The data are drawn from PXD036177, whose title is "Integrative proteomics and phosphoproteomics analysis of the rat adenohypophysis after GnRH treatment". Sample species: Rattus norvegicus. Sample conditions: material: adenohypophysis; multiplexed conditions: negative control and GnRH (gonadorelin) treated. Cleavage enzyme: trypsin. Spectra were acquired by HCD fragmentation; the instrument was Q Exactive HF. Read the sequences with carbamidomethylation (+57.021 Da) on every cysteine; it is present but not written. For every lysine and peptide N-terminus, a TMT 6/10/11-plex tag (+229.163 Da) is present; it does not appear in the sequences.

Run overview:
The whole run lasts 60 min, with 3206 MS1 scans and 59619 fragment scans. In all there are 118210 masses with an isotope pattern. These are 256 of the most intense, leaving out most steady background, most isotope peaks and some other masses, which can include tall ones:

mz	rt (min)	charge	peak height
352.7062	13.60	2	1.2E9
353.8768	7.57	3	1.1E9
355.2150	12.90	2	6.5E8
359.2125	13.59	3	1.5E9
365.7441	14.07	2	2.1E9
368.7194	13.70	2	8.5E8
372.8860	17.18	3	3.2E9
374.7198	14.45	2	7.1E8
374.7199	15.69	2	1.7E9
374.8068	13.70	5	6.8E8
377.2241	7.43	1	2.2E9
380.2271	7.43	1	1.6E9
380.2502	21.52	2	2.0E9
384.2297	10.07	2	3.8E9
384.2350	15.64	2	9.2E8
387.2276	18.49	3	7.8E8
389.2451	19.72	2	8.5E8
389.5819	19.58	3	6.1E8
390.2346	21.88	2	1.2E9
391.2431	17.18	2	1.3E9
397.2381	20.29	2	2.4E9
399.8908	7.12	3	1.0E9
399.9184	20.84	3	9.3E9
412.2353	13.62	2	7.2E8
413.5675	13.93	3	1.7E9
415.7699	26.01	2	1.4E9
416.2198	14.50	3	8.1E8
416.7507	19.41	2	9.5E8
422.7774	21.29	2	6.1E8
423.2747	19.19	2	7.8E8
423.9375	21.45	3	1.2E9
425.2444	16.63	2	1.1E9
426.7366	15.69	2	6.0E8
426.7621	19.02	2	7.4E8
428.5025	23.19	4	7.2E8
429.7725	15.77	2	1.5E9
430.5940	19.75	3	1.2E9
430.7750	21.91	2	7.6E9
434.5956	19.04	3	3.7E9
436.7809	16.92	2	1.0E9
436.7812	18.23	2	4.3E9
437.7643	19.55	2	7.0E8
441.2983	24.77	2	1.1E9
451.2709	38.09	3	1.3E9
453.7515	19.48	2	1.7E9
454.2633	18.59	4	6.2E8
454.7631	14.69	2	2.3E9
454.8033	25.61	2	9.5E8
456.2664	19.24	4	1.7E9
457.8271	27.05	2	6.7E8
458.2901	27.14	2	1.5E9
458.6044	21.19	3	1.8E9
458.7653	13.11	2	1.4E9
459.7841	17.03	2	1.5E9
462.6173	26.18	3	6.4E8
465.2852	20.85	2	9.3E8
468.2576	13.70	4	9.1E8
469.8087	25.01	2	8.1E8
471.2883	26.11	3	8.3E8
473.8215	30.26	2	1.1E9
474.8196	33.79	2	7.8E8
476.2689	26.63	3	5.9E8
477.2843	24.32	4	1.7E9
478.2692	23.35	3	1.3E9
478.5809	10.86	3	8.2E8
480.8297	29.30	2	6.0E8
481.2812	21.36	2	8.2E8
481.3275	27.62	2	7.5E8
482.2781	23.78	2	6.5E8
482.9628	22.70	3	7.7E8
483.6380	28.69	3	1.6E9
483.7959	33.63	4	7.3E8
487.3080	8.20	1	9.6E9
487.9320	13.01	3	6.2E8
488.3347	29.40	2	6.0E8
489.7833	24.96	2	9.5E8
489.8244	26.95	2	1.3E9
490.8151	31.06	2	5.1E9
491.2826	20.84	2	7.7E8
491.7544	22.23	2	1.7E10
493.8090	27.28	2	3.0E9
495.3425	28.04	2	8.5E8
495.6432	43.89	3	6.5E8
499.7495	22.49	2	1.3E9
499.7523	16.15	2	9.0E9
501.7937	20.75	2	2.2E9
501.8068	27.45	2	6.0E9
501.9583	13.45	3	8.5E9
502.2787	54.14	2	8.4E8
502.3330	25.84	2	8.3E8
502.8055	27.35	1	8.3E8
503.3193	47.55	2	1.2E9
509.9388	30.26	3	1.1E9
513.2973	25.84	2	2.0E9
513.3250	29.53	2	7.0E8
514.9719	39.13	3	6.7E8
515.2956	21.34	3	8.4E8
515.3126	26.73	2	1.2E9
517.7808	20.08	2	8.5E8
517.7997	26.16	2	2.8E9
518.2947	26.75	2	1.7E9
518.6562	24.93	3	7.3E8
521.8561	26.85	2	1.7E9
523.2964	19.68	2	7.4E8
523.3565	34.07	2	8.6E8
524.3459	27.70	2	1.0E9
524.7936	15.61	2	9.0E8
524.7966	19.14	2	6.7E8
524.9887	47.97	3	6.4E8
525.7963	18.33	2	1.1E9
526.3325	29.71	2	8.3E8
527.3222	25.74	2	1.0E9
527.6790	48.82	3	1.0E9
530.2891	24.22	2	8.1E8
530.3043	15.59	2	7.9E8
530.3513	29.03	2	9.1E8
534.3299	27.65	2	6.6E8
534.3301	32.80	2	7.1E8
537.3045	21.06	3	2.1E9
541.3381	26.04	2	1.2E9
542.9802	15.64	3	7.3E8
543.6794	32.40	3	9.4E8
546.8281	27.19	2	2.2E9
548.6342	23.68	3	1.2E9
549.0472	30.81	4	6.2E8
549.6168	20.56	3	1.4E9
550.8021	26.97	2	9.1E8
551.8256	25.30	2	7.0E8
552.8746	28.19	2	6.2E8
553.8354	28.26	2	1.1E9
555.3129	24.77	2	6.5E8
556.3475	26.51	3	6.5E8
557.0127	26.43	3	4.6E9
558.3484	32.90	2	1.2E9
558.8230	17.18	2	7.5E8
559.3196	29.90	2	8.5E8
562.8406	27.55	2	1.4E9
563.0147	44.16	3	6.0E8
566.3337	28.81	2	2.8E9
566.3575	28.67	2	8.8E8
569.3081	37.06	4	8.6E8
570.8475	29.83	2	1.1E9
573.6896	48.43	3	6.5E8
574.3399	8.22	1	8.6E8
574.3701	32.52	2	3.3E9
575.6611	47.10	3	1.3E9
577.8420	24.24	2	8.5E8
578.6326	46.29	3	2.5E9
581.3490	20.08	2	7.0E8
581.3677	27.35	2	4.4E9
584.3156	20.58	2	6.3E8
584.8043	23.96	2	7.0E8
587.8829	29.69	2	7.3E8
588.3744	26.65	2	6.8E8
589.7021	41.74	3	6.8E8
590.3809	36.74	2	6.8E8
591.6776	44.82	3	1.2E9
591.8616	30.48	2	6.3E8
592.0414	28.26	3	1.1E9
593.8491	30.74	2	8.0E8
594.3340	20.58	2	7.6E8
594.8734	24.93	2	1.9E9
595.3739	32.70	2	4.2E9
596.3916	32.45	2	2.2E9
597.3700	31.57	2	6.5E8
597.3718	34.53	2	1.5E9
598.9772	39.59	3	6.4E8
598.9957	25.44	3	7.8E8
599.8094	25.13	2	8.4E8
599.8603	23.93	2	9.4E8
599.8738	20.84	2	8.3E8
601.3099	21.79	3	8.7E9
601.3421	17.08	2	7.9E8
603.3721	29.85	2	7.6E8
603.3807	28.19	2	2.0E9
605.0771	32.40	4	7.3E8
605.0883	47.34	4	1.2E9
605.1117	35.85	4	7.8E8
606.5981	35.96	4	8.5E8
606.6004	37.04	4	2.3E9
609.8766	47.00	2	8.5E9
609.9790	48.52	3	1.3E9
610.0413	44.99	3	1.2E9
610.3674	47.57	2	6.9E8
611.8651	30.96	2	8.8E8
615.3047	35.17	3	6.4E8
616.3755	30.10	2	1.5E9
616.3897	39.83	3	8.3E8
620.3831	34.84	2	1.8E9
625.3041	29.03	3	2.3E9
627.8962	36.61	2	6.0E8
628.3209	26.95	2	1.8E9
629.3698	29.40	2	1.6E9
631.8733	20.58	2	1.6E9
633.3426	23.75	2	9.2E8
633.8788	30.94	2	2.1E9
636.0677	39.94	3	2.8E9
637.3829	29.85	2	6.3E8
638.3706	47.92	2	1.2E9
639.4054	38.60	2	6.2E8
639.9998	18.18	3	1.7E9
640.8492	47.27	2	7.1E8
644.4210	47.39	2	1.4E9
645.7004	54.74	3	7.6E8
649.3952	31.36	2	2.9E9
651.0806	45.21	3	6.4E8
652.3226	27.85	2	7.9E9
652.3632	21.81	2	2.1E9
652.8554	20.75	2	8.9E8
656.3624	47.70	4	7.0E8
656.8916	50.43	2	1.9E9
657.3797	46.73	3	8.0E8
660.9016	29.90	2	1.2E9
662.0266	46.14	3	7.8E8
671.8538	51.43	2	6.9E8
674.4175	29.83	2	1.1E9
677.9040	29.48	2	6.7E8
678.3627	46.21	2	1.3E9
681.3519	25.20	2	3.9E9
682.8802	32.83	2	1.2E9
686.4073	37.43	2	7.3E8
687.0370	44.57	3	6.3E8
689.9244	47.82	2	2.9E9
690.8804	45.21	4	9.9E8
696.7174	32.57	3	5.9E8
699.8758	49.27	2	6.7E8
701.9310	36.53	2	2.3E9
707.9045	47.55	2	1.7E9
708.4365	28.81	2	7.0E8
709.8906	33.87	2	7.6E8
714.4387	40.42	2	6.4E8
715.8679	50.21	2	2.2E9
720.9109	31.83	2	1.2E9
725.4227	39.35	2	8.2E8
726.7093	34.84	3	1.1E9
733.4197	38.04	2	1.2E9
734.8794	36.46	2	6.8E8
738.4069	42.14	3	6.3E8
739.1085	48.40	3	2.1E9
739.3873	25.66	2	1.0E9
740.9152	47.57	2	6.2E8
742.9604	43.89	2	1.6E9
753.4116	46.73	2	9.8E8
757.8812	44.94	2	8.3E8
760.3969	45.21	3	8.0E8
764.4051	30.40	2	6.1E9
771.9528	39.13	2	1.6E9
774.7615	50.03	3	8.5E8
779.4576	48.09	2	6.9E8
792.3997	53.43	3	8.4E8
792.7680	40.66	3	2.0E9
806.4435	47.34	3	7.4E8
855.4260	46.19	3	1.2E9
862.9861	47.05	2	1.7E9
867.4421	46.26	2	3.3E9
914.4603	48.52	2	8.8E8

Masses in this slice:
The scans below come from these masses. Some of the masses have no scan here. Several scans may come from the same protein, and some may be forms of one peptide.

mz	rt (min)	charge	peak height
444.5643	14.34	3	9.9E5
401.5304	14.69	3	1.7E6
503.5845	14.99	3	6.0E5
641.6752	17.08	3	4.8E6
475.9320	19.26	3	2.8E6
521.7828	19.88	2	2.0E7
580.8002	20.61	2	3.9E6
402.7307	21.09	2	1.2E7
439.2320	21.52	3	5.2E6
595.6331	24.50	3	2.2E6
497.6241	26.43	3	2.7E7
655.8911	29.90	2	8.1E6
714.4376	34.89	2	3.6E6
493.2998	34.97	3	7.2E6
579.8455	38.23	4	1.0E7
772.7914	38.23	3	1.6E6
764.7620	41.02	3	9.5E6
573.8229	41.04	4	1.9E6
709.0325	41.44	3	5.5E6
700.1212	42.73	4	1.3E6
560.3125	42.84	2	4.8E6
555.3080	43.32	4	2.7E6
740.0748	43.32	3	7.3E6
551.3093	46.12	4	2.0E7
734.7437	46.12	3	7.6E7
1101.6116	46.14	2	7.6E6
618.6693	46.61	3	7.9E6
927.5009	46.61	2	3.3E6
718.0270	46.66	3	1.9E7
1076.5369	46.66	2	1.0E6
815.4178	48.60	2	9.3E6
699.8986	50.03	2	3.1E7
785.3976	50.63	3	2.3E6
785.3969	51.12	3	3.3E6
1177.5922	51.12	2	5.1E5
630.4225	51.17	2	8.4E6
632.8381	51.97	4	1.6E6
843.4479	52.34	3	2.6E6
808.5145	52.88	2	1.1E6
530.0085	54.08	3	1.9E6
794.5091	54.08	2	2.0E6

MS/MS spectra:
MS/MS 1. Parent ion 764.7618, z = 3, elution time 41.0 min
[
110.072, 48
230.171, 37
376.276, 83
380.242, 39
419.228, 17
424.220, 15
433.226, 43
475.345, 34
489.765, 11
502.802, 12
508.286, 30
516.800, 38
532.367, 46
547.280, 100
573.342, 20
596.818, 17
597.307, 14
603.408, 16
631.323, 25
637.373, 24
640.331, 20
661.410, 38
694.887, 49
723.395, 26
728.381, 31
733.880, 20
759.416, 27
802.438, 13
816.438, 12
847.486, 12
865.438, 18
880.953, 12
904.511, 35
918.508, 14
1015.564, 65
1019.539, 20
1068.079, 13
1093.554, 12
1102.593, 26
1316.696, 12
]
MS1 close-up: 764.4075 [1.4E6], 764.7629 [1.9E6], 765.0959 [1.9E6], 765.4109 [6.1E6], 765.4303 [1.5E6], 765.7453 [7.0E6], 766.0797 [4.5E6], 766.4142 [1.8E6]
Matched peaks: 230.171 intact tag, 376.276 y1, 380.242 b3 2+, 475.345 y2, 508.286 b5-NH3 2+, 516.800 b5 2+, 532.367 y3, 573.342 b6 2+, 637.373 b7 2+, 661.410 y4, 694.887 b8 2+, 723.395 b9 2+, 816.438 b10 2+, 847.486 y5, 880.953 b11 2+, 904.511 y6, 1015.564 b5-NH3, 1019.539 y7
Proposed sequence: KGDICIQDGWEGVK
Estimated probability: 0.99
Not ruled out: none in contention
Source protein: small monomeric GTPase (Rab39a, D3ZZP2)

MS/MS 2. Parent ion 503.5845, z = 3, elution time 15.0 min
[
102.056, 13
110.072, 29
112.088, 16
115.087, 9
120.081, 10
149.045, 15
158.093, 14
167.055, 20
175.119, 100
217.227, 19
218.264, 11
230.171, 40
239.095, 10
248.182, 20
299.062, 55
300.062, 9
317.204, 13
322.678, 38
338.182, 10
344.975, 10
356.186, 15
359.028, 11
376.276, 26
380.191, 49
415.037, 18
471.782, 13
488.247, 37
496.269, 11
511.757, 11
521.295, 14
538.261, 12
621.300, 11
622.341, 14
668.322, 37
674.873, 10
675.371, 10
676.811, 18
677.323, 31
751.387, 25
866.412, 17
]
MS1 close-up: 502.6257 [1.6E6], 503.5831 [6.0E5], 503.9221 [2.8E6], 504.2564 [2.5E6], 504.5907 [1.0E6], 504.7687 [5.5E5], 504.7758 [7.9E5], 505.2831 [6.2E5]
Matched peaks: 102.056 immonium E, 110.072 immonium H, 112.088 immonium R-NH3, 158.093 y1-NH3, 175.119 y1, 230.171 intact tag, 338.182 y2, 356.186 b4 2+, 496.269 b2, 538.261 y4, 621.300 y5-CH4SO
Proposed sequence: EHTNLM(+15.99)AEYR
Estimated probability: 0.99
Not ruled out: none in contention
Source protein: Histone-lysine N-methyltransferase 2D (Kmt2d, A0A0G2JVD6)

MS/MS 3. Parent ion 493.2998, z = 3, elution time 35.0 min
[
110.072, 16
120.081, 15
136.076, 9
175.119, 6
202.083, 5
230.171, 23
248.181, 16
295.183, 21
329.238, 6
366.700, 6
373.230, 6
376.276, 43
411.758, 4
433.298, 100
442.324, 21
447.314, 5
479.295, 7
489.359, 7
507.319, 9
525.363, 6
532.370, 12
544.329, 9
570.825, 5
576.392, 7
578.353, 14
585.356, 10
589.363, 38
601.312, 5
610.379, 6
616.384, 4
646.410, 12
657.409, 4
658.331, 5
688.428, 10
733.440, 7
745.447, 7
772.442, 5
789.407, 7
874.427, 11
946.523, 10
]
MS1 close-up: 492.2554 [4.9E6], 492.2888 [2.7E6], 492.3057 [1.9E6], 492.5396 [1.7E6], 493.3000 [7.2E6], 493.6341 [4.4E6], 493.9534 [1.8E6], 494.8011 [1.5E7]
Matched peaks: 202.083 internal-GSG, 230.171 intact tag, 329.238 b1, 376.276 y1, 433.298 y2, 442.324 b2, 525.363 b3-CH4SO, 532.370 y3, 589.363 b3, 646.410 y5, 688.428 b4, 733.440 y6, 745.447 b5, 772.442 y7-H2O, 946.523 b8
Proposed sequence: VIM(+15.99)VGSGGVGK
Estimated probability: 0.99
Not ruled out: none in contention
Source protein: Ras-related protein Ral-A (Rala, P63322) (or a close relative)

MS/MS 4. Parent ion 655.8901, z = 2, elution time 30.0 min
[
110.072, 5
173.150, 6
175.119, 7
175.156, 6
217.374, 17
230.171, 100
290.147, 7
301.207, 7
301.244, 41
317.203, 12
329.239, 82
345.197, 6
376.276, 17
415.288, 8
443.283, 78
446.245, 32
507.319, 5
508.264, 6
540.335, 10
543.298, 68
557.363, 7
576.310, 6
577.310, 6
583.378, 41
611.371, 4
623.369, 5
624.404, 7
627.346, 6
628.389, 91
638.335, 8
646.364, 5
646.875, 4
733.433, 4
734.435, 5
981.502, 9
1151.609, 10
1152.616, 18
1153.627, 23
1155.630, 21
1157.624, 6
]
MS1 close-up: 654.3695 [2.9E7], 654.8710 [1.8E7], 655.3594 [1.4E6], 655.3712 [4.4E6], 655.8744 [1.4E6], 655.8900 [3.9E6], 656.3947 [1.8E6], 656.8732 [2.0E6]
Matched peaks: 230.171 intact tag, 301.207 b1, 376.276 y1, 624.404 y3, 646.875 p-H2O 2+
Proposed sequence: AGETVTFK
Estimated probability: 0.55
Not ruled out: ALRM(+15.99)SMK (confidence 0.10); something else (confidence 0.35)
More than one sequence is compatible with the scan.
Source protein: Integrin alpha-1 (Itga1, P18614), if the peptide is right

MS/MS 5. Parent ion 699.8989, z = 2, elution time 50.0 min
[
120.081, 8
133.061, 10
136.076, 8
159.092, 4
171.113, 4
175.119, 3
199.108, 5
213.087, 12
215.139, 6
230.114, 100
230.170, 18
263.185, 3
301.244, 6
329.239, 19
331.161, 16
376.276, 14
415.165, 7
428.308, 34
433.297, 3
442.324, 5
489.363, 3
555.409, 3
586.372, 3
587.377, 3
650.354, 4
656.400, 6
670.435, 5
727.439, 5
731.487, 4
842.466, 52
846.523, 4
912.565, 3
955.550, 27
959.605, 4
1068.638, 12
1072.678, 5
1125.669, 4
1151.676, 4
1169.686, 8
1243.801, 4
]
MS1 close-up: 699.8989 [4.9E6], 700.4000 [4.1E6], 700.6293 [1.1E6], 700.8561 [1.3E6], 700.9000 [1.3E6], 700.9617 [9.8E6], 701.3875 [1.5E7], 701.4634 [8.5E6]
Matched peaks: 133.061 y1, 171.113 internal-TP-CO, 199.108 internal-TP, 213.087 y2-NH3, 215.139 internal-IT, 230.114 y2, 230.170 intact tag, 301.244 a1, 329.239 b1, 331.161 y3, 415.165 internal-PMAD, 428.308 b2, 656.400 b4, 727.439 b5, 842.466 b6, 955.550 b7, 1068.638 b8, 1151.676 b9-H2O, 1169.686 b9
Proposed sequence: VVPMADIITPN
Estimated probability: 0.99
Not ruled out: none in contention
Source protein: Pyridoxal kinase (Pdxk, O35331)

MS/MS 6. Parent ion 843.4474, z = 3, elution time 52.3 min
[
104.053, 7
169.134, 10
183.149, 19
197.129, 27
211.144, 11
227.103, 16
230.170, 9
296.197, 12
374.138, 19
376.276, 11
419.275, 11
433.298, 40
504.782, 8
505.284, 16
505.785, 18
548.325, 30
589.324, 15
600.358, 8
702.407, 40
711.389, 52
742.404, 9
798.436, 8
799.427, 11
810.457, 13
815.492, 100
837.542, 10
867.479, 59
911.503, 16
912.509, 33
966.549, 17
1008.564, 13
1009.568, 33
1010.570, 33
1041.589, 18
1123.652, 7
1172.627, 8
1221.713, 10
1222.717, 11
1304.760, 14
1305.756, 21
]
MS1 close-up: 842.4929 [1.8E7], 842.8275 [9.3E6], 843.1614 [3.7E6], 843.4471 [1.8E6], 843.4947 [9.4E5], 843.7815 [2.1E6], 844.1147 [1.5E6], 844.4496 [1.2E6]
Matched peaks: 104.053 immonium M, 183.149 internal-LP-CO, 211.144 internal-LP, 227.103 internal-PE, 230.170 intact tag, 376.276 y1, 433.298 y2, 548.325 y3, 589.324 b3, 702.407 b4, 711.389 y4, 810.457 y5, 815.492 b5, 867.479 y6, 966.549 y7, 1041.589 b7, 1172.627 b8
Proposed sequence: DMIILPEMVGSM(+15.99)VGVYN(+0.98)GK
Estimated probability: 0.95
Not ruled out: DMIILPEM(+15.99)VGSMVGVYN(+0.98)GK (confidence 0.05)
Same sequence; the site is what is uncertain.
Source protein: Small ribosomal subunit protein uS19 (Rps15, P62845)

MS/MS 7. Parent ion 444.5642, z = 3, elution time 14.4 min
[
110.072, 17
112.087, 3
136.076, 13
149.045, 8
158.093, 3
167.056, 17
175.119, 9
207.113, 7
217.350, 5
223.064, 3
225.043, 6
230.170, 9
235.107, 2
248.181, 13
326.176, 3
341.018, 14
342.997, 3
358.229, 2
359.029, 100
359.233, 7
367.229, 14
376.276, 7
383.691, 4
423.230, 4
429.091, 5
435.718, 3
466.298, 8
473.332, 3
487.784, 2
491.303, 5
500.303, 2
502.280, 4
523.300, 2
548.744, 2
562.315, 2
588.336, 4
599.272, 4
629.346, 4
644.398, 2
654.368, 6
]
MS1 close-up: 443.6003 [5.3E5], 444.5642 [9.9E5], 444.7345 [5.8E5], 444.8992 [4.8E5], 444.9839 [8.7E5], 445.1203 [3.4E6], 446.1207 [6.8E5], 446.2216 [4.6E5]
Matched peaks: 110.072 immonium H, 112.087 immonium R-NH3, 158.093 y1-NH3, 175.119 y1, 230.170 intact tag, 423.230 p-CH4SO 3+, 500.303 b3, 502.280 y4-CH4SO, 629.346 b4
Proposed sequence: AQAEHM(+15.99)LMR
Estimated probability: 0.55
Not ruled out: AQAEHMLM(+15.99)R (confidence 0.35)
Same sequence; the site is what is uncertain.
Source protein: 1-phosphatidylinositol 4,5-bisphosphate phosphodiesterase gamma-1 (Plcg1, P10686)

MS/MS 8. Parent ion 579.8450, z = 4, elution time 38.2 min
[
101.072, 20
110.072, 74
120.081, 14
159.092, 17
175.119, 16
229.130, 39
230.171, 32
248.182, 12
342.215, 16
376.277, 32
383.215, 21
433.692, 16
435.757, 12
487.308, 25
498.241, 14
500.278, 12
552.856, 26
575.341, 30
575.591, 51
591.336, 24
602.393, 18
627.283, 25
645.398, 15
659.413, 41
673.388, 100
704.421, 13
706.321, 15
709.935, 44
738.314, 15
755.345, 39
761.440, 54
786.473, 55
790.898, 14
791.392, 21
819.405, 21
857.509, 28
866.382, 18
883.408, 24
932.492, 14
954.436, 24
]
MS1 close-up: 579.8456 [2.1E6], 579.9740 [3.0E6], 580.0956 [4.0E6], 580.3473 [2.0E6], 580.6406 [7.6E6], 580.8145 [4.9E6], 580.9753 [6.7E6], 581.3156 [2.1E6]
Matched peaks: 110.072 immonium H, 120.081 immonium F, 230.171 intact tag, 376.277 y1, 500.278 b7 2+, 552.856 y5 2+, 575.341 p-H2O 4+, 575.591 p-NH3 4+, 591.336 b3, 602.393 y6 2+, 659.413 y7 2+, 704.421 b4, 709.935 y8 2+, 761.440 b5
Proposed sequence: DVFLGHTNVEEIKK
Estimated probability: 0.99
Not ruled out: none in contention
Source protein: Complement C1r subcomponent (C1r, B5DEH7)
Apparently also in the isolation window: LSGWLAQQEDAHR [z=3] - 175.119 y1, 383.215 y3, 487.308 b3, 498.241 y4, 627.283 y5, 673.388 b4, 755.345 y6, 786.473 b5, 857.509 b6, 883.408 y7, 954.436 y8

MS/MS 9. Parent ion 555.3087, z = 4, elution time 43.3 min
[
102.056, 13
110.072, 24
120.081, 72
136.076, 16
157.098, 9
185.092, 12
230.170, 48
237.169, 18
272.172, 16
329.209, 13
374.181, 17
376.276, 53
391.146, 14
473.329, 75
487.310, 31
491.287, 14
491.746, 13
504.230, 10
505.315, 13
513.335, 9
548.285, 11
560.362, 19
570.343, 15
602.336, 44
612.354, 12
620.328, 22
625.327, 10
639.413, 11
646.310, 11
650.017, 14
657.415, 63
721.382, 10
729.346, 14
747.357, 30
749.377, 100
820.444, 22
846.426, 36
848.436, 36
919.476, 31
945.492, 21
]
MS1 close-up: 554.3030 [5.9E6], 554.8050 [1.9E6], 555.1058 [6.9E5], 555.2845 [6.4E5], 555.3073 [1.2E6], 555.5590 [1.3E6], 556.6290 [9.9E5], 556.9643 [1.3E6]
Matched peaks: 230.170 intact tag, 237.169 y2 2+, 272.172 y3-NH3 2+, 329.209 y4 2+, 376.276 y1, 391.146 internal-TSSD, 473.329 y2, 560.362 y3, 646.310 b4, 657.415 y4, 729.346 b5-H2O, 747.357 b5, 846.426 b6, 945.492 b7
Proposed sequence: M(+15.99)GPDTVVITSSDLPSPK
Estimated probability: 0.99
Not ruled out: none in contention
Source protein: Pyridoxal kinase (Pdxk, O35331)

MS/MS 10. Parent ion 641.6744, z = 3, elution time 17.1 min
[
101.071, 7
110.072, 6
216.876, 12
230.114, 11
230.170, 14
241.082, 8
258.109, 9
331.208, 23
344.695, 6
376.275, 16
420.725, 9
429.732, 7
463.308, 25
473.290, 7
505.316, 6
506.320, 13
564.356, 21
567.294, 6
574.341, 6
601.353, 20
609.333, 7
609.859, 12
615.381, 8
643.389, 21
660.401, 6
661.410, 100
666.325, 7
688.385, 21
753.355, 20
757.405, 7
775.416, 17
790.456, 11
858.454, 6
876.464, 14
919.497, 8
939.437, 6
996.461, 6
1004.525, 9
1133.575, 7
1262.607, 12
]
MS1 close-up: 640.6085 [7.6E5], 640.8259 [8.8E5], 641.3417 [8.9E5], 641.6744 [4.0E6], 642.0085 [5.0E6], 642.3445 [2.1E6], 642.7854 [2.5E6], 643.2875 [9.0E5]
Matched peaks: 101.071 immonium Q, 230.114 internal-TQ, 230.170 intact tag, 258.109 internal-QE, 331.208 y4 2+, 376.275 y1, 463.308 y2, 473.290 b3, 564.356 y3, 601.353 b4, 661.410 y4, 688.385 b5, 757.405 b6-H2O, 775.416 b6, 790.456 y5, 858.454 b7-H2O, 876.464 b7, 919.497 y6, 1004.525 b8, 1133.575 b9, 1262.607 b10
Proposed sequence: GVSQSSTQEEPTSK
Estimated probability: 0.99
Not ruled out: none in contention
Source protein: Pre-mRNA-splicing factor CWC22 homolog (Cwc22, A6HMK0)

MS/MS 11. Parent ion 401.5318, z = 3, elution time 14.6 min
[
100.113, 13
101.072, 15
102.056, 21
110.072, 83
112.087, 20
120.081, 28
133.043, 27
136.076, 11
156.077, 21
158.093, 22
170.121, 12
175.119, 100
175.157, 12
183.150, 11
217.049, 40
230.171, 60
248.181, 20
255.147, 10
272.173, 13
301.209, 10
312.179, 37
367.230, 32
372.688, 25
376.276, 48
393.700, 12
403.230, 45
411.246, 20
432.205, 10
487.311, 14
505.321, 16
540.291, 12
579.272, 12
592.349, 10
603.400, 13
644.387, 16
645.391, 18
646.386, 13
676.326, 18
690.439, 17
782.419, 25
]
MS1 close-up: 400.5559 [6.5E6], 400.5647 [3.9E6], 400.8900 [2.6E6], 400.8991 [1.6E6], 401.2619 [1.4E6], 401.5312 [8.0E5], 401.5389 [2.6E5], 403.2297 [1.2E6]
Matched peaks: 110.072 immonium H, 112.087 immonium R-NH3, 120.081 immonium F, 133.043 immonium C(cam), 158.093 y1-NH3, 175.119 y1, 230.171 intact tag, 255.147 y2-NH3, 272.173 y2, 367.230 b1, 432.205 y3, 579.272 y4, 676.326 y5
Proposed sequence: HCPFCPR
Estimated probability: 0.99
Not ruled out: none in contention
Source protein: Transcriptional repressor GATA binding 1 (Trps1, A0ABK0M5P6)

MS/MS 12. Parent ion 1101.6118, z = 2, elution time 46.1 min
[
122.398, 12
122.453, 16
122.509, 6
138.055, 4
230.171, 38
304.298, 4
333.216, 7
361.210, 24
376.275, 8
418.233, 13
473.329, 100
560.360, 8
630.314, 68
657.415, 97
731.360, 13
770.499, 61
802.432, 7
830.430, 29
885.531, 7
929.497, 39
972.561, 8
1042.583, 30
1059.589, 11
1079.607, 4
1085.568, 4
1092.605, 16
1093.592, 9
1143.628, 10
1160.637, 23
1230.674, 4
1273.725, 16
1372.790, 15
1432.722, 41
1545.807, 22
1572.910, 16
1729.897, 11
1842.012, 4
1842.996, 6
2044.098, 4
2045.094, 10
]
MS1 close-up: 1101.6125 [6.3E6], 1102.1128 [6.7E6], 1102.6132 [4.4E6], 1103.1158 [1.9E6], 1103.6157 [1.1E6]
Relative to scan 9, this peptide measures about 16.00 Da lighter. Recurring here: that scan's y1, y2, y3 and y4. Shifted by that mass: scan 9's b4 to 630.314, b5 to 731.360, b6 to 830.430, b7 to 929.497.
Matched peaks: 230.171 intact tag, 333.216 a1, 361.210 b1, 376.275 y1, 418.233 b2, 473.329 y2, 560.360 y3, 630.314 b4, 657.415 y4, 731.360 b5, 770.499 y5, 802.432 a6, 830.430 b6, 885.531 y6, 929.497 b7, 972.561 y7, 1042.583 b8, 1059.589 y8, 1092.605 p-H2O 2+, 1143.628 b9, 1160.637 y9, 1273.725 y10, 1372.790 y11, 1432.722 b12, 1545.807 b13, 1572.910 y13, 1729.897 b15, 1842.012 y16
Proposed sequence: MGPDTVVITSSDLPSPK
Estimated probability: 0.99
Not ruled out: none in contention
Source protein: Pyridoxal kinase (Pdxk, O35331)

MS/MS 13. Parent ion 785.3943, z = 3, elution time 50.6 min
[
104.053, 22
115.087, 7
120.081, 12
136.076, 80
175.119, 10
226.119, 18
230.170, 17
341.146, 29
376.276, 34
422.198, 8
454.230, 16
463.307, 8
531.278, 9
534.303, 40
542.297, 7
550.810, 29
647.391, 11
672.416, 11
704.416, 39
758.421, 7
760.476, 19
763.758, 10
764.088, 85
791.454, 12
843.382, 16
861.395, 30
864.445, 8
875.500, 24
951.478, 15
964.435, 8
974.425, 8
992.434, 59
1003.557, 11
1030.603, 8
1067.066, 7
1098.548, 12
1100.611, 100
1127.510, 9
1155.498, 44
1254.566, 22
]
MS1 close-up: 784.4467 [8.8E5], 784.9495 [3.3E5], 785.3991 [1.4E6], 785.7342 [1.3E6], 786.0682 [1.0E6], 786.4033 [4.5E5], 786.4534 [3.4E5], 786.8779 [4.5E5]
Matched peaks: 104.053 immonium M, 136.076 immonium Y, 175.119 y1, 226.119 internal-PQ, 230.170 intact tag, 341.146 internal-PQD, 454.230 internal-PQDL, 531.278 b2, 534.303 y4, 542.297 y9-NH3 2+, 550.810 y9 2+, 647.391 y5, 760.476 y6, 843.382 b6-H2O, 861.395 b6, 875.500 y7, 964.435 a7, 974.425 b7-H2O, 992.434 b7, 1003.557 y8, 1100.611 y9, 1127.510 a8, 1155.498 b8, 1254.566 b9
Proposed sequence: WN(+0.98)GEGSMYVPQDLLPVYR
Estimated probability: 0.98
Not ruled out: none in contention
Source protein: Pyridoxal kinase (Pdxk, O35331)

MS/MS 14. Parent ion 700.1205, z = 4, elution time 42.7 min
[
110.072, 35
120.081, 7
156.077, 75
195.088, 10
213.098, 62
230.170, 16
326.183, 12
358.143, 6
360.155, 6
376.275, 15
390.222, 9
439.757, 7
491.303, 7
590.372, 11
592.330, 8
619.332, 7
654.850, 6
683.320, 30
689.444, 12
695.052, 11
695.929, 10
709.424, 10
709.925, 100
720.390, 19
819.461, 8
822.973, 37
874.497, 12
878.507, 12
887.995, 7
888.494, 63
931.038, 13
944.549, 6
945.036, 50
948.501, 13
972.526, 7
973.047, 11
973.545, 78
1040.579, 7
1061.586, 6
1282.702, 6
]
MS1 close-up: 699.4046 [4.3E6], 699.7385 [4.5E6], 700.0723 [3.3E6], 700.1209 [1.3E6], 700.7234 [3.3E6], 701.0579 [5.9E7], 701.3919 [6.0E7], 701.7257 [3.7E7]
Matched peaks: 110.072 immonium H, 120.081 immonium F, 195.088 internal-GH, 230.170 intact tag, 358.143 internal-PEM, 592.330 b3, 695.052 b14 3+, 709.925 b8 2+, 720.390 b4, 819.461 b5, 822.973 b10 2+, 888.494 b11 2+, 945.036 b12 2+, 948.501 b6, 973.545 b13 2+, 1061.586 b7
Proposed sequence: TFNQVEIKPEMIGHYLGEFS
Estimated probability: 0.99
Not ruled out: none in contention
Source protein: Small ribosomal subunit protein uS19 (Rps15, P62845)

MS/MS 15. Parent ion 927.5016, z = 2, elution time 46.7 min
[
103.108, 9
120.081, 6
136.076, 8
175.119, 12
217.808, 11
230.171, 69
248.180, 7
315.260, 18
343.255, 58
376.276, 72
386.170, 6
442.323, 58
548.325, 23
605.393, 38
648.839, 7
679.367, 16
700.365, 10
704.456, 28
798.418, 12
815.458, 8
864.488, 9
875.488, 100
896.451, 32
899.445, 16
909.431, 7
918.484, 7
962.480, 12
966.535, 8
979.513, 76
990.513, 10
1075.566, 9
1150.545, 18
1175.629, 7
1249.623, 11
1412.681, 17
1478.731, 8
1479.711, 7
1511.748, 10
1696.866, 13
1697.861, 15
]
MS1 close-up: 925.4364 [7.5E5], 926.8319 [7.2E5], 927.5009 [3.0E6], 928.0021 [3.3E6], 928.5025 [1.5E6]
Matched peaks: 136.076 immonium Y, 230.171 intact tag, 315.260 a1, 343.255 b1, 376.276 y1, 442.323 b2, 548.325 y3, 605.393 b3, 679.367 y4, 704.456 b4, 864.488 b5, 875.488 y6, 979.513 b6, 990.513 y7, 1150.545 y8, 1175.629 b8, 1249.623 y9, 1412.681 y10, 1478.731 b11, 1511.748 y11
Proposed sequence: LVYVCDPVMGDK
Estimated probability: 0.99
Not ruled out: none in contention
Source protein: Pyridoxal kinase (Pdxk, O35331)

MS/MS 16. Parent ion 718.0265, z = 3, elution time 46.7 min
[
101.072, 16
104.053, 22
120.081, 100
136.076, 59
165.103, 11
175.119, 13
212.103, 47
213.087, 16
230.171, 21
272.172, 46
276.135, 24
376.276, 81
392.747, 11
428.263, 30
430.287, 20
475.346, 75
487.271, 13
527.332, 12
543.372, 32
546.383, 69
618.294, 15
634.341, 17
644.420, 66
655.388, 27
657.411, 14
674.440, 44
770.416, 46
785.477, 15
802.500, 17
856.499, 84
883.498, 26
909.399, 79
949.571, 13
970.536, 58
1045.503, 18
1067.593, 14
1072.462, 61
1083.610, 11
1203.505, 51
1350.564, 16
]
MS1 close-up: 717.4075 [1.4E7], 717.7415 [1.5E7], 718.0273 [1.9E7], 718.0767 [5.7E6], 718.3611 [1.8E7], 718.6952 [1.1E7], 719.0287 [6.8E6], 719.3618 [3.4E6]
Matched peaks: 101.072 immonium Q, 104.053 immonium M, 120.081 immonium F, 136.076 immonium Y, 230.171 intact tag, 276.135 internal-QF, 376.276 y1, 475.346 y2, 487.271 b2, 546.383 y3, 634.341 b3, 657.411 y4-NH3, 674.440 y4, 785.477 y5-NH3, 802.500 y5, 909.399 b5, 949.571 y6, 1072.462 b6, 1203.505 b7, 1350.564 b8
Proposed sequence: EQFCDYMFQQAVK
Estimated probability: 0.99
Not ruled out: none in contention
Source protein: Protein pelota homolog (Pelo, Q5XIP1)
Apparently also in the isolation window: TVITPDPNLSIDQVGVPR [z=3] - 175.119 y1, 272.172 y2, 428.263 y4, 430.287 b2, 527.332 y5, 543.372 b3, 644.420 b4, 655.388 y6, 770.416 y7, 856.499 b6, 883.498 y8, 970.536 y9, 1067.593 b8, 1083.610 y10

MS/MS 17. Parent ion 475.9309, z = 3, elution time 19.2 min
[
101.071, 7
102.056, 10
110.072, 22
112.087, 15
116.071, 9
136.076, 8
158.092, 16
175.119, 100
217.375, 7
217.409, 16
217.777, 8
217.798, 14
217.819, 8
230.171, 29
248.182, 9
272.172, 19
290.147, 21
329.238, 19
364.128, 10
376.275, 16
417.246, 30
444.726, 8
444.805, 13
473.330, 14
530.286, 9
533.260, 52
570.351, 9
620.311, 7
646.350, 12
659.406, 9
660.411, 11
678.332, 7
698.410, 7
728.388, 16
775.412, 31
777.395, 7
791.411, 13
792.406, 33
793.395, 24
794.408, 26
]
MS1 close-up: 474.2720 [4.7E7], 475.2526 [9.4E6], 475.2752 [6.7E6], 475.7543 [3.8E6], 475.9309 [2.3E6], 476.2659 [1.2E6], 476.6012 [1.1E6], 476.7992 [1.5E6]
Matched peaks: 101.071 immonium Q, 110.072 immonium H, 112.087 immonium R-NH3, 158.092 y1-NH3, 175.119 y1, 230.171 intact tag, 329.238 b1, 530.286 y4, 570.351 b4, 698.410 b5, 728.388 y6
Proposed sequence: VPSGQPTHFAR
Estimated probability: 0.60
Not ruled out: something else (confidence 0.40)
Source protein: Histone-lysine N-methyltransferase 2D (Kmt2d, A0A0G2JVD6), if the peptide is right

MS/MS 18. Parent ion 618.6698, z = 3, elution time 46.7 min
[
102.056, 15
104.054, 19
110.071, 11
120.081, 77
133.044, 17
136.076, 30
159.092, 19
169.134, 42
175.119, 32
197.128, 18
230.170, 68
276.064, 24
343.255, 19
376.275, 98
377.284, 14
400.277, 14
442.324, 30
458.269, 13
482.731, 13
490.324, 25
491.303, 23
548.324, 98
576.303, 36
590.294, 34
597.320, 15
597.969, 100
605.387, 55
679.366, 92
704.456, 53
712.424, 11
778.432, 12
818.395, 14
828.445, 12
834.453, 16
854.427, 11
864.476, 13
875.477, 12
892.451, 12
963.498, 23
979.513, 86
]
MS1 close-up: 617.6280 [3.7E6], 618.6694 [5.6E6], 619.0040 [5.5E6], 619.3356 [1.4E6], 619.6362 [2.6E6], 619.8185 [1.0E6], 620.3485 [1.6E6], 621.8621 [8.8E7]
Same neutral mass as scan 15, in a different charge state and at about the same time. Shared peaks include scan 15's b1, b2, b3, b4, b6, y1, y3 and y4.
Matched peaks: 104.054 immonium M, 133.044 immonium C(cam), 136.076 immonium Y, 169.134 internal-PV-CO, 197.128 internal-PV, 230.170 intact tag, 276.064 internal-CD, 343.255 b1, 376.275 y1, 442.324 b2, 491.303 y2, 548.324 y3, 605.387 b3, 679.366 y4, 704.456 b4, 778.432 y5, 979.513 b6
Proposed sequence: LVYVCDPVMGDK
Estimated probability: 0.99
Not ruled out: none in contention
Source protein: Pyridoxal kinase (Pdxk, O35331)

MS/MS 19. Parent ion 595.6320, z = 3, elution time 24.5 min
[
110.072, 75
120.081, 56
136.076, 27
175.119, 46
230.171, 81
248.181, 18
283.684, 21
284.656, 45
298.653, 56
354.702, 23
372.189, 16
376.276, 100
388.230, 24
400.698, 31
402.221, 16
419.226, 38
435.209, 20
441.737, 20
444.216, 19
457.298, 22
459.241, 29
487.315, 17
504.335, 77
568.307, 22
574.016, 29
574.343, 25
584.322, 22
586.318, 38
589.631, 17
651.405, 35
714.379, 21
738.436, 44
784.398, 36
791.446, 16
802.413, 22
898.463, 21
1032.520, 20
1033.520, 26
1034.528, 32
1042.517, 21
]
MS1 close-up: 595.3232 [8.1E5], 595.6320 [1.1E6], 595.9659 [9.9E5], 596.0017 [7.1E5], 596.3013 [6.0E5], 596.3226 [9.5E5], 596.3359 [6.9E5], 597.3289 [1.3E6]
Matched peaks: 110.072 immonium H, 120.081 immonium F, 230.171 intact tag, 298.653 b4 2+, 372.189 b5 2+, 376.276 y1, 400.698 b6 2+, 402.221 b2, 435.209 b7-H2O 2+, 444.216 b7 2+, 459.241 b3, 487.315 y2-NH3, 504.335 y2, 589.631 p-H2O 3+, 651.405 y3, 738.436 y4, 898.463 y5, 1042.517 y7
Proposed sequence: GDGHFGSCSFQK
Estimated probability: 0.99
Not ruled out: none in contention
Source protein: Protein mono-ADP-ribosyltransferase PARP12 (Parp12, A6IET7)

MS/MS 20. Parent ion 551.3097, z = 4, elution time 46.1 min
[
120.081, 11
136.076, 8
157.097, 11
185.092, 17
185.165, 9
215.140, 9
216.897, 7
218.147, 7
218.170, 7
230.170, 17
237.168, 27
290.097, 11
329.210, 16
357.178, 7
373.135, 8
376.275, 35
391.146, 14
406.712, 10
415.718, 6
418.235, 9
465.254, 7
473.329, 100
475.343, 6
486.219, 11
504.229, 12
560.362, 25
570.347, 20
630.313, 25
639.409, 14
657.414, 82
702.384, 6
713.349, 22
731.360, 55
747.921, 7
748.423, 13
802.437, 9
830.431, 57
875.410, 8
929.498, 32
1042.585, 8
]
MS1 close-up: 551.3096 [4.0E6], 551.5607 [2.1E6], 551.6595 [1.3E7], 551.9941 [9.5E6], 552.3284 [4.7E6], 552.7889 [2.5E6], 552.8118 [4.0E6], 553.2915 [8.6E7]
The same neutral mass as scan 12, in a different charge state and at about the same time. Shared peaks include scan 12's b5, b6, b7, b8, y1, y2, y3 and y4.
Matched peaks: 157.097 internal-PS-CO, 185.092 internal-PS, 215.140 internal-IT, 230.170 intact tag, 237.168 y2 2+, 290.097 internal-SSD, 329.210 y4 2+, 376.275 y1, 391.146 internal-TSSD, 418.235 b2, 473.329 y2, 560.362 y3, 630.313 b4, 639.409 y4-H2O, 657.414 y4, 713.349 b5-H2O, 731.360 b5, 802.437 a6, 830.431 b6, 929.498 b7, 1042.585 b8
Proposed sequence: MGPDTVVITSSDLPSPK
Estimated probability: 0.99
Not ruled out: none in contention
Source protein: Pyridoxal kinase (Pdxk, O35331)

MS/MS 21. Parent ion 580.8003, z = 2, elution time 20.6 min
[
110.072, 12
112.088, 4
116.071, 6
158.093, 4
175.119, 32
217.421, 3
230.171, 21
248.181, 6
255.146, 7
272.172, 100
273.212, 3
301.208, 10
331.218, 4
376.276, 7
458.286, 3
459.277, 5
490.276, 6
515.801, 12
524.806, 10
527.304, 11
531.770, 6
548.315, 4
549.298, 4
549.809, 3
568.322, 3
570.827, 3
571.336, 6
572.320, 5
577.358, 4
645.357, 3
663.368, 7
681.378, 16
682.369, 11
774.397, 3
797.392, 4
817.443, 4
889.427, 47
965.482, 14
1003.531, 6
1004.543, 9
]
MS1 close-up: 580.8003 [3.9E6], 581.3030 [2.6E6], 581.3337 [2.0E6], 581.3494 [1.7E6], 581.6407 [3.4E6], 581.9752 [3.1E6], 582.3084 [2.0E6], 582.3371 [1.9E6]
Matched peaks: 112.088 immonium R-NH3, 158.093 y1-NH3, 175.119 y1, 230.171 intact tag, 255.146 y2-NH3, 272.172 y2, 331.218 b1, 459.277 b2, 645.357 b3, 774.397 b4, 889.427 b5
Proposed sequence: TQWEDPR
Estimated probability: 0.98
Not ruled out: none in contention
Source protein: E3 ubiquitin-protein ligase NEDD4 (Nedd4, Q62940)

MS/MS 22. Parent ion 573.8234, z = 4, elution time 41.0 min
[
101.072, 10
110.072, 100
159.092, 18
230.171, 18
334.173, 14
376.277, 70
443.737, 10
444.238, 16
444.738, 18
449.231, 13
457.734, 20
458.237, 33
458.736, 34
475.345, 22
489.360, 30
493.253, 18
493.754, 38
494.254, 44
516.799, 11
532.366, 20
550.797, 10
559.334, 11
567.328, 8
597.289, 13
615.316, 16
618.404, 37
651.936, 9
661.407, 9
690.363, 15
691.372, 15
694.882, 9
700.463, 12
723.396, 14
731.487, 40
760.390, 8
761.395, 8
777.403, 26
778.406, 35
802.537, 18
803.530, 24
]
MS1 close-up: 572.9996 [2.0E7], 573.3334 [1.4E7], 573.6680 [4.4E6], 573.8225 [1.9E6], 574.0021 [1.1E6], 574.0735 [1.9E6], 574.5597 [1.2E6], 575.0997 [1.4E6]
Same neutral mass as scan 1, at another charge and at about the same time. The peaks in common include scan 1's b5 2+, b8 2+, b9 2+, y1, y2, y3 and y4.
Matched peaks: 101.072 immonium Q, 159.092 immonium W, 230.171 intact tag, 376.277 y1, 475.345 y2, 516.799 b5 2+, 532.366 y3, 661.407 y4, 694.882 b8 2+, 723.396 b9 2+, 731.487 a3
Proposed sequence: KGDICIQDGWEGVK
Estimated probability: 0.99
Not ruled out: none in contention
Source protein: small monomeric GTPase (Rab39a, D3ZZP2)

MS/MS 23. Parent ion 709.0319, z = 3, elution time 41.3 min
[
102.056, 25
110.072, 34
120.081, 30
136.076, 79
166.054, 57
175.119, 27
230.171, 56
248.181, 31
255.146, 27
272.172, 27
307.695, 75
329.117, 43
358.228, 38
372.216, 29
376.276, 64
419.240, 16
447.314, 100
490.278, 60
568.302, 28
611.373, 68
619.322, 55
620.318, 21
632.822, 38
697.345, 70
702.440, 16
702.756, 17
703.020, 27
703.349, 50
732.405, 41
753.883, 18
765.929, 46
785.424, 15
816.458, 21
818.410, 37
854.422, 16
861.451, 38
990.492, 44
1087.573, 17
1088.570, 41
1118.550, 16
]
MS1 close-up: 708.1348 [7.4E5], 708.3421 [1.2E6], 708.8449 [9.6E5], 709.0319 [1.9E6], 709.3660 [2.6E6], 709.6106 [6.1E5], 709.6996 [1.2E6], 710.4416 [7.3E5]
Matched peaks: 102.056 immonium E, 120.081 immonium F, 136.076 immonium Y, 175.119 y1, 230.171 intact tag, 255.146 y2-NH3, 272.172 y2, 307.695 b3 2+, 372.216 b4 2+, 419.240 y3, 490.278 y4, 568.302 b7 2+, 619.322 y5, 632.822 b8 2+, 697.345 b9 2+, 703.349 p-NH3 3+, 732.405 y6, 753.883 b10 2+, 818.410 b11 2+, 861.451 y7, 990.492 y8, 1118.550 y9
Proposed sequence: RLDEYTQEEIEAFPR
Estimated probability: 0.99
Not ruled out: none in contention
Source protein: Large ribosomal subunit protein uL13m (Mrpl13, F7FDQ1)

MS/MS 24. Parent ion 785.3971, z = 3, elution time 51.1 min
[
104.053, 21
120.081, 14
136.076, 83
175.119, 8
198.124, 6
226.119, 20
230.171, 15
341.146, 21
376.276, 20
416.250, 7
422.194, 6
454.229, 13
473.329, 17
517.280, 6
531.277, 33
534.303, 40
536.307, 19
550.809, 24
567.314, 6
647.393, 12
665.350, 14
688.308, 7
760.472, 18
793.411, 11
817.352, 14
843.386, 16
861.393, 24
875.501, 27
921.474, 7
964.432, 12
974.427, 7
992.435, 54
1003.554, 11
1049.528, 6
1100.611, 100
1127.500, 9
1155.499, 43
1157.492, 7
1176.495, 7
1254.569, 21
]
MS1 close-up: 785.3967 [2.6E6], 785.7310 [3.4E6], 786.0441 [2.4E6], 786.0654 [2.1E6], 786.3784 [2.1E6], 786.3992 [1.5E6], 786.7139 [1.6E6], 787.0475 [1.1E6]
The same precursor as scan 13. Shared peaks include that scan's y1, y4, y5, y6, y7, y8, y9 and y9 2+.
Matched peaks: 104.053 immonium M, 136.076 immonium Y, 175.119 y1, 198.124 internal-PQ-CO, 226.119 internal-PQ, 230.171 intact tag, 341.146 internal-PQD, 416.250 b1, 454.229 internal-PQDL, 517.280 y4-NH3, 531.277 b2, 534.303 y4, 550.809 y9 2+, 567.314 internal-PQDLL, 647.393 y5, 760.472 y6, 843.386 b6-H2O, 861.393 b6, 875.501 y7, 974.427 b7-H2O, 992.435 b7, 1003.554 y8, 1100.611 y9, 1127.500 a8, 1155.499 b8, 1254.569 b9
Proposed sequence: WN(+0.98)GEGSMYVPQDLLPVYR
Estimated probability: 0.99
Not ruled out: none in contention
Source protein: Pyridoxal kinase (Pdxk, O35331)

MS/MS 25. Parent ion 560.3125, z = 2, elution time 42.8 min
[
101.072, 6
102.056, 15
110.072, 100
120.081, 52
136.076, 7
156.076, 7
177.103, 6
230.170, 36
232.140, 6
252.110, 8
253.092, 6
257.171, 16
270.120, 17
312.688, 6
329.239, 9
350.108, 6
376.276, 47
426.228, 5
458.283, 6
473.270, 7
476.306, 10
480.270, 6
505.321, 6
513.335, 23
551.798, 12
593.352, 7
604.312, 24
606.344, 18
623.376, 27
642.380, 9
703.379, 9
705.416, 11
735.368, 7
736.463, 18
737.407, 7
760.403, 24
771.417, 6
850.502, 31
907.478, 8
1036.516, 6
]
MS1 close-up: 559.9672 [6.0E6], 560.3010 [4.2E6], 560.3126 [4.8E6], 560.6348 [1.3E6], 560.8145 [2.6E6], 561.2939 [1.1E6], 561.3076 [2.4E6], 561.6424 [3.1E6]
Matched peaks: 110.072 immonium H, 120.081 immonium F, 230.170 intact tag, 252.110 y2-H2O, 253.092 y2-NH3, 270.120 y2, 329.239 b1, 476.306 b2, 551.798 p-NH3 2+, 623.376 b3, 736.463 b4, 850.502 b5
Proposed sequence: VFFINHN
Estimated probability: 0.95
Not ruled out: none in contention
Source protein: E3 ubiquitin-protein ligase NEDD4 (Nedd4, Q62940)

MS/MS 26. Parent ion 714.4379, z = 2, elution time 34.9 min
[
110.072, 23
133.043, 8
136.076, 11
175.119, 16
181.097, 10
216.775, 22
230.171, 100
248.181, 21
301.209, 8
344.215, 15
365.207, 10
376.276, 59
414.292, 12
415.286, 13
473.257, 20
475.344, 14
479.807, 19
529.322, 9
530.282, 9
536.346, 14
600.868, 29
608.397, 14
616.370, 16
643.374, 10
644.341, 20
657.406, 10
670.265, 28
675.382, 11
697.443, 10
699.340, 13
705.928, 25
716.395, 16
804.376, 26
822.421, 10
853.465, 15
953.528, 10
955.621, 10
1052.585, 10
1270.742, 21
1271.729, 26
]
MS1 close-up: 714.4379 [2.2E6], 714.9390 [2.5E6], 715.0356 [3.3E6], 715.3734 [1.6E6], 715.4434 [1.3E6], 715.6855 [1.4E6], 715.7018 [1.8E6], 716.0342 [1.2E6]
Matched peaks: 230.171 intact tag, 344.215 b1, 376.276 y1, 473.257 b2, 475.344 y2, 530.282 b3, 705.928 p-NH3 2+, 953.528 b7, 955.621 y7, 1052.585 b8
Proposed sequence: NEGPLNVVK
Estimated probability: 0.99
Not ruled out: none in contention
Source protein: Transcriptional repressor GATA binding 1 (Trps1, A0ABK0M5P6)

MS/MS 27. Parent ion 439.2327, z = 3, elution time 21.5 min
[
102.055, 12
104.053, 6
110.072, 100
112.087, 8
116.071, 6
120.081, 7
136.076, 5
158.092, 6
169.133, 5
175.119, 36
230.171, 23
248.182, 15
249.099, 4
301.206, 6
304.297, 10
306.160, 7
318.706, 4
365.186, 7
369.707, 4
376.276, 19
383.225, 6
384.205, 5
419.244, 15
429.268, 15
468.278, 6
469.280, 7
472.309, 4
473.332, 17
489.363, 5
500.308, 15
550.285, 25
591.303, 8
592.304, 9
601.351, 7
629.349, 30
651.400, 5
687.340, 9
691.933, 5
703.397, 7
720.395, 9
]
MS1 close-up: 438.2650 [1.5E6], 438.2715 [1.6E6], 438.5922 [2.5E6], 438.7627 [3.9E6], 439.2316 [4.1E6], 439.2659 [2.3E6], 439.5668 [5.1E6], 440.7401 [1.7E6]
Matched peaks: 102.055 immonium E, 104.053 immonium M, 110.072 immonium H, 112.087 immonium R-NH3, 158.092 y1-NH3, 175.119 y1, 230.171 intact tag, 301.206 b1, 306.160 y2, 419.244 y3, 429.268 b2, 472.309 a3, 500.308 b3, 550.285 y4, 601.351 a4, 629.349 b4, 687.340 y5
Proposed sequence: AQAEHMLMR
Estimated probability: 0.99
Not ruled out: none in contention
Source protein: 1-phosphatidylinositol 4,5-bisphosphate phosphodiesterase gamma-1 (Plcg1, P10686)

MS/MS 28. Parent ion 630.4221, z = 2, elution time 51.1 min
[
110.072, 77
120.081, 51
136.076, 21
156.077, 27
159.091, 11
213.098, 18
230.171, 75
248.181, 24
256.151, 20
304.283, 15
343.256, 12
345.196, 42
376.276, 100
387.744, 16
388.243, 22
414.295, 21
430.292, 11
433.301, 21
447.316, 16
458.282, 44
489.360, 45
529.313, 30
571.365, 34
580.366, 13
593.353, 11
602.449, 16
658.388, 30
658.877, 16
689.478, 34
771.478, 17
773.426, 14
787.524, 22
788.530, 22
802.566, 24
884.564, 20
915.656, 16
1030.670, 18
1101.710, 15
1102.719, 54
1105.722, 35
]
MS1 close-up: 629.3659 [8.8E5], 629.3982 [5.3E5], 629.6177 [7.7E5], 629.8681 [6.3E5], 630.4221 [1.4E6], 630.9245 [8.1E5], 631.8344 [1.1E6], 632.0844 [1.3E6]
Matched peaks: 230.171 intact tag, 345.196 b1, 376.276 y1, 430.292 a2, 458.282 b2, 489.360 y2, 571.365 b3, 602.449 y3, 658.388 b4, 689.478 y4, 771.478 b5, 802.566 y5, 884.564 b6, 915.656 y6
Proposed sequence: DILSLLK
Estimated probability: 0.90
Not ruled out: DIISLLK (confidence 0.10)
The I/L forms fit the peaks equally well.
Source protein: Histone-lysine N-methyltransferase 2D (Kmt2d, A0A0G2JVD6)

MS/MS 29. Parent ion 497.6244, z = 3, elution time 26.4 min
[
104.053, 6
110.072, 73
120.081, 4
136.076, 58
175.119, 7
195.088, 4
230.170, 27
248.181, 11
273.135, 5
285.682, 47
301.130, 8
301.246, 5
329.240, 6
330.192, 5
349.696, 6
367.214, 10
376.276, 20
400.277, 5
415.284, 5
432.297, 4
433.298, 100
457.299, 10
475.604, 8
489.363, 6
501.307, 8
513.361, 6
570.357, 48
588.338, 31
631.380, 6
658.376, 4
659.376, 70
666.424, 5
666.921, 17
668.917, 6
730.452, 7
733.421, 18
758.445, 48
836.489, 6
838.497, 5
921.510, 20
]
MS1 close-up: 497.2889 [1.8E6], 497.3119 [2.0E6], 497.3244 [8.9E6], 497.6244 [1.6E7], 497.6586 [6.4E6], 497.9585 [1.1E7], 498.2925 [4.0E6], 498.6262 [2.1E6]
Matched peaks: 104.053 immonium M, 110.072 immonium H, 136.076 immonium Y, 195.088 internal-HG, 230.170 intact tag, 273.135 internal-YH-CO, 285.682 y3 2+, 301.130 internal-YH, 301.246 a1, 329.240 b1, 367.214 y4 2+, 376.276 y1, 400.277 b2, 415.284 y2-H2O, 433.298 y2, 457.299 b3, 570.357 y3, 588.338 b4, 631.380 a5, 659.376 b5, 730.452 a6, 733.421 y4, 758.445 b6, 921.510 b7
Proposed sequence: VAGMAVYHGK
Estimated probability: 0.99
Not ruled out: none in contention
Source protein: E3 ubiquitin-protein ligase NEDD4 (Nedd4, Q62940)

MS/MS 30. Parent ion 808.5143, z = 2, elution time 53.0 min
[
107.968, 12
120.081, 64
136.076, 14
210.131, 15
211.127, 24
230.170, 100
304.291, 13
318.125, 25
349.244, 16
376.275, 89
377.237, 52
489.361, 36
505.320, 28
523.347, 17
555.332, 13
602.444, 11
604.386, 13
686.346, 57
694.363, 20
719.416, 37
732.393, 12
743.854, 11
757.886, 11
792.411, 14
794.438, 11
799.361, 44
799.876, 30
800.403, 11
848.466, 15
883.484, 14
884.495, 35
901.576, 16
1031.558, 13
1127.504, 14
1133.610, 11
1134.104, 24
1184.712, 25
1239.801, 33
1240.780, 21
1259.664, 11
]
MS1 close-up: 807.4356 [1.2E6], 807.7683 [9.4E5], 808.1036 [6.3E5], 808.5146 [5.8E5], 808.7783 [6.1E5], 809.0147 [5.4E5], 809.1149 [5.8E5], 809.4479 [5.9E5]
Matched peaks: 120.081 immonium F, 230.170 intact tag, 349.244 a1, 376.275 y1, 377.237 b1, 489.361 y2, 602.444 y3, 883.484 b6-H2O, 901.576 y6, 1239.801 y9
Proposed sequence: FPQIGELILK
Estimated probability: 0.98
Not ruled out: none in contention
Source protein: Pre-mRNA-splicing factor CWC22 homolog (Cwc22, A6HMK0)

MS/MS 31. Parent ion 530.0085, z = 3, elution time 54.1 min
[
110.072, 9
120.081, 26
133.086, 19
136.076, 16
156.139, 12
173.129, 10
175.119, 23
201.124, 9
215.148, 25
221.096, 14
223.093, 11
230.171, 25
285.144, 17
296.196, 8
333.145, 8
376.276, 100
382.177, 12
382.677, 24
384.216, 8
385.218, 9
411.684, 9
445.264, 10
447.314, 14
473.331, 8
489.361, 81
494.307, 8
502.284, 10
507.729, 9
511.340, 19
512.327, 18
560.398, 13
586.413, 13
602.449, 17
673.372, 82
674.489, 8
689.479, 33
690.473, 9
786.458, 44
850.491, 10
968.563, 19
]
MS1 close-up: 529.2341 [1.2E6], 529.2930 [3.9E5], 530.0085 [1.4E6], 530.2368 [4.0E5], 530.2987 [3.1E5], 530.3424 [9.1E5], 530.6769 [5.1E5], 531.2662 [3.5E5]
Against scan 28, the neutral mass is about 328.17 Da heavier. Recurring here: scan 28's y1, y2, y3 and y4. Moved by the same mass: scan 28's b1 to 673.372 (b4 here), b2 to 786.458 (b5 here).
Matched peaks: 173.129 internal-LS-CO, 201.124 internal-LS, 230.171 intact tag, 376.276 y1, 445.264 b2, 489.361 y2, 602.449 y3, 673.372 b4, 689.479 y4, 786.458 b5, 968.563 b7-H2O
Proposed sequence: SQLDILSLLK
Estimated probability: 0.99
Not ruled out: none in contention
Source protein: Histone-lysine N-methyltransferase 2D (Kmt2d, A0A0G2JVD6)

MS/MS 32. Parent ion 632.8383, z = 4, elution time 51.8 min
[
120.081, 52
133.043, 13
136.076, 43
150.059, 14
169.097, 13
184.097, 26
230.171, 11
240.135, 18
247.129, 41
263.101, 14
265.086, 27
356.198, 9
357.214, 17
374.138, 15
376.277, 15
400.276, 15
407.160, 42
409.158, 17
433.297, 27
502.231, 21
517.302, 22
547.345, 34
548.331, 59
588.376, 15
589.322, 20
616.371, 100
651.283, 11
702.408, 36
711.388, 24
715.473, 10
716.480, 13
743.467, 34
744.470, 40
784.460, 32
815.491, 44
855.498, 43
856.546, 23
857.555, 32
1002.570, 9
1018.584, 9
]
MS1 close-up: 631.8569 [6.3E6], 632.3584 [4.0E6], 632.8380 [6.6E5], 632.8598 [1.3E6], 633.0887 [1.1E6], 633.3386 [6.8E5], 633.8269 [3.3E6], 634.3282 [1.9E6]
Matched peaks: 136.076 immonium Y, 230.171 intact tag, 356.198 y4 2+, 374.138 internal-PEM(+15.99), 376.277 y1, 433.297 y2, 589.322 b3, 702.408 b4, 711.388 y4, 815.491 b5
Proposed sequence: DMIILPEM(+15.99)VGSMVGVYN(+0.98)GK
Estimated probability: 0.40
Not ruled out: DMIILPEMVGSM(+15.99)VGVYN(+0.98)GK (confidence 0.35); DMIILP(+15.99)EMVGSMVGVYN(+0.98)GK (confidence 0.10)
Same sequence; the site is what is uncertain.
Source protein: Small ribosomal subunit protein uS19 (Rps15, P62845)

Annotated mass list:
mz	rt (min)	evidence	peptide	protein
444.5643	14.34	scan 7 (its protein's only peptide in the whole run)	AQAEHM(+15.99)LMR (site uncertain)	Plcg1 (rests on one peptide)
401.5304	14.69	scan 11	HCPFCPR	Trps1
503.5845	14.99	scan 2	EHTNLM(+15.99)AEYR	Kmt2d
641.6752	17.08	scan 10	GVSQSSTQEEPTSK	Cwc22
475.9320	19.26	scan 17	VPSGQPTHFAR (uncertain)	Kmt2d, if the peptide is right
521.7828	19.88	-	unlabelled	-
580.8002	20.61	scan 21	TQWEDPR	Nedd4
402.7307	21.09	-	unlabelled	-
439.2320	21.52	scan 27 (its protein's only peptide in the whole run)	AQAEHMLMR	Plcg1 (rests on one peptide)
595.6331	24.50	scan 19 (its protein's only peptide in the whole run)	GDGHFGSCSFQK	Parp12 (rests on one peptide)
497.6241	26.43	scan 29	VAGMAVYHGK	Nedd4
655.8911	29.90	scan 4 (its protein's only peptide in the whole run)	AGETVTFK (uncertain)	Itga1, if the peptide is right (rests on one peptide)
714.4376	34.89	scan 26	NEGPLNVVK	Trps1
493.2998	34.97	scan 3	VIM(+15.99)VGSGGVGK	Rala (or a close relative)
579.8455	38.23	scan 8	DVFLGHTNVEEIKK	C1r
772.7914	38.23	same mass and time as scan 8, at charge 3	DVFLGHTNVEEIKK	C1r
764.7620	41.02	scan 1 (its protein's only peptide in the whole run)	KGDICIQDGWEGVK	Rab39a (rests on one peptide)
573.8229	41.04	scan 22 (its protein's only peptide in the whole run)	KGDICIQDGWEGVK	Rab39a (rests on one peptide)
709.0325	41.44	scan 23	RLDEYTQEEIEAFPR	Mrpl13
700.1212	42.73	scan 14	TFNQVEIKPEMIGHYLGEFS	Rps15
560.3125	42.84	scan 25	VFFINHN	Nedd4
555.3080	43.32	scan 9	M(+15.99)GPDTVVITSSDLPSPK	Pdxk
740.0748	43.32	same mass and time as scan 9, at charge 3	M(+15.99)GPDTVVITSSDLPSPK	Pdxk
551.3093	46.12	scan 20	MGPDTVVITSSDLPSPK	Pdxk
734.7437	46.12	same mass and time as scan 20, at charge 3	MGPDTVVITSSDLPSPK	Pdxk
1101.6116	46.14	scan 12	MGPDTVVITSSDLPSPK	Pdxk
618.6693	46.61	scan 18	LVYVCDPVMGDK	Pdxk
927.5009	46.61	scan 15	LVYVCDPVMGDK	Pdxk
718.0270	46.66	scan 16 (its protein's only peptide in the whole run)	EQFCDYMFQQAVK	Pelo (rests on one peptide)
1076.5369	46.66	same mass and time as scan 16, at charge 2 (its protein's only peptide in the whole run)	EQFCDYMFQQAVK	Pelo (rests on one peptide)
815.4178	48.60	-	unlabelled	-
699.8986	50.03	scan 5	VVPMADIITPN	Pdxk
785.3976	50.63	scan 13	WN(+0.98)GEGSMYVPQDLLPVYR	Pdxk
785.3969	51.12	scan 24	WN(+0.98)GEGSMYVPQDLLPVYR	Pdxk
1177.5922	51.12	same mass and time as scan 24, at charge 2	WN(+0.98)GEGSMYVPQDLLPVYR	Pdxk
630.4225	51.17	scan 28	DILSLLK	Kmt2d
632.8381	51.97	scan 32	DMIILPEM(+15.99)VGSMVGVYN(+0.98)GK (site uncertain)	Rps15
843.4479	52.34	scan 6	DMIILPEMVGSM(+15.99)VGVYN(+0.98)GK (site uncertain)	Rps15
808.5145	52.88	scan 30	FPQIGELILK	Cwc22
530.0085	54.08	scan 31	SQLDILSLLK	Kmt2d
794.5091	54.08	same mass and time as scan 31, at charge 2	SQLDILSLLK	Kmt2d

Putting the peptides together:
- Scans 2, 28 and 31: 3 peptides of Histone-lysine N-methyltransferase 2D (Kmt2d, A0A0G2JVD6). These scans cover residues 3563-3572 and 4878-4887 of its 5544 residues. Scan 17 may belong here too.
- Scans 5, 9, 12, 13, 15, 18, 20 and 24: 4 peptides of Pyridoxal kinase (Pdxk, O35331). These scans cover residues 108-137, 140-150 and 178-194 of its 312 residues.
- Scans 6, 14 and 32: 2 peptides of Small ribosomal subunit protein uS19 (Rps15, P62845). These scans cover residues 82-120 of its 145 residues.
- Scans 10 and 30: 2 peptides of Pre-mRNA-splicing factor CWC22 homolog (Cwc22, A6HMK0). These scans cover residues 104-117 and 227-236 of its 906 residues.
- Scans 11 and 26: 2 peptides of Transcriptional repressor GATA binding 1 (Trps1, A0ABK0M5P6). These scans cover residues 590-596 and 1220-1228 of its 1308 residues.
- Scans 21, 25 and 29: 3 peptides of E3 ubiquitin-protein ligase NEDD4 (Nedd4, Q62940). These scans cover residues 475-481, 485-491 and 628-637 of its 887 residues.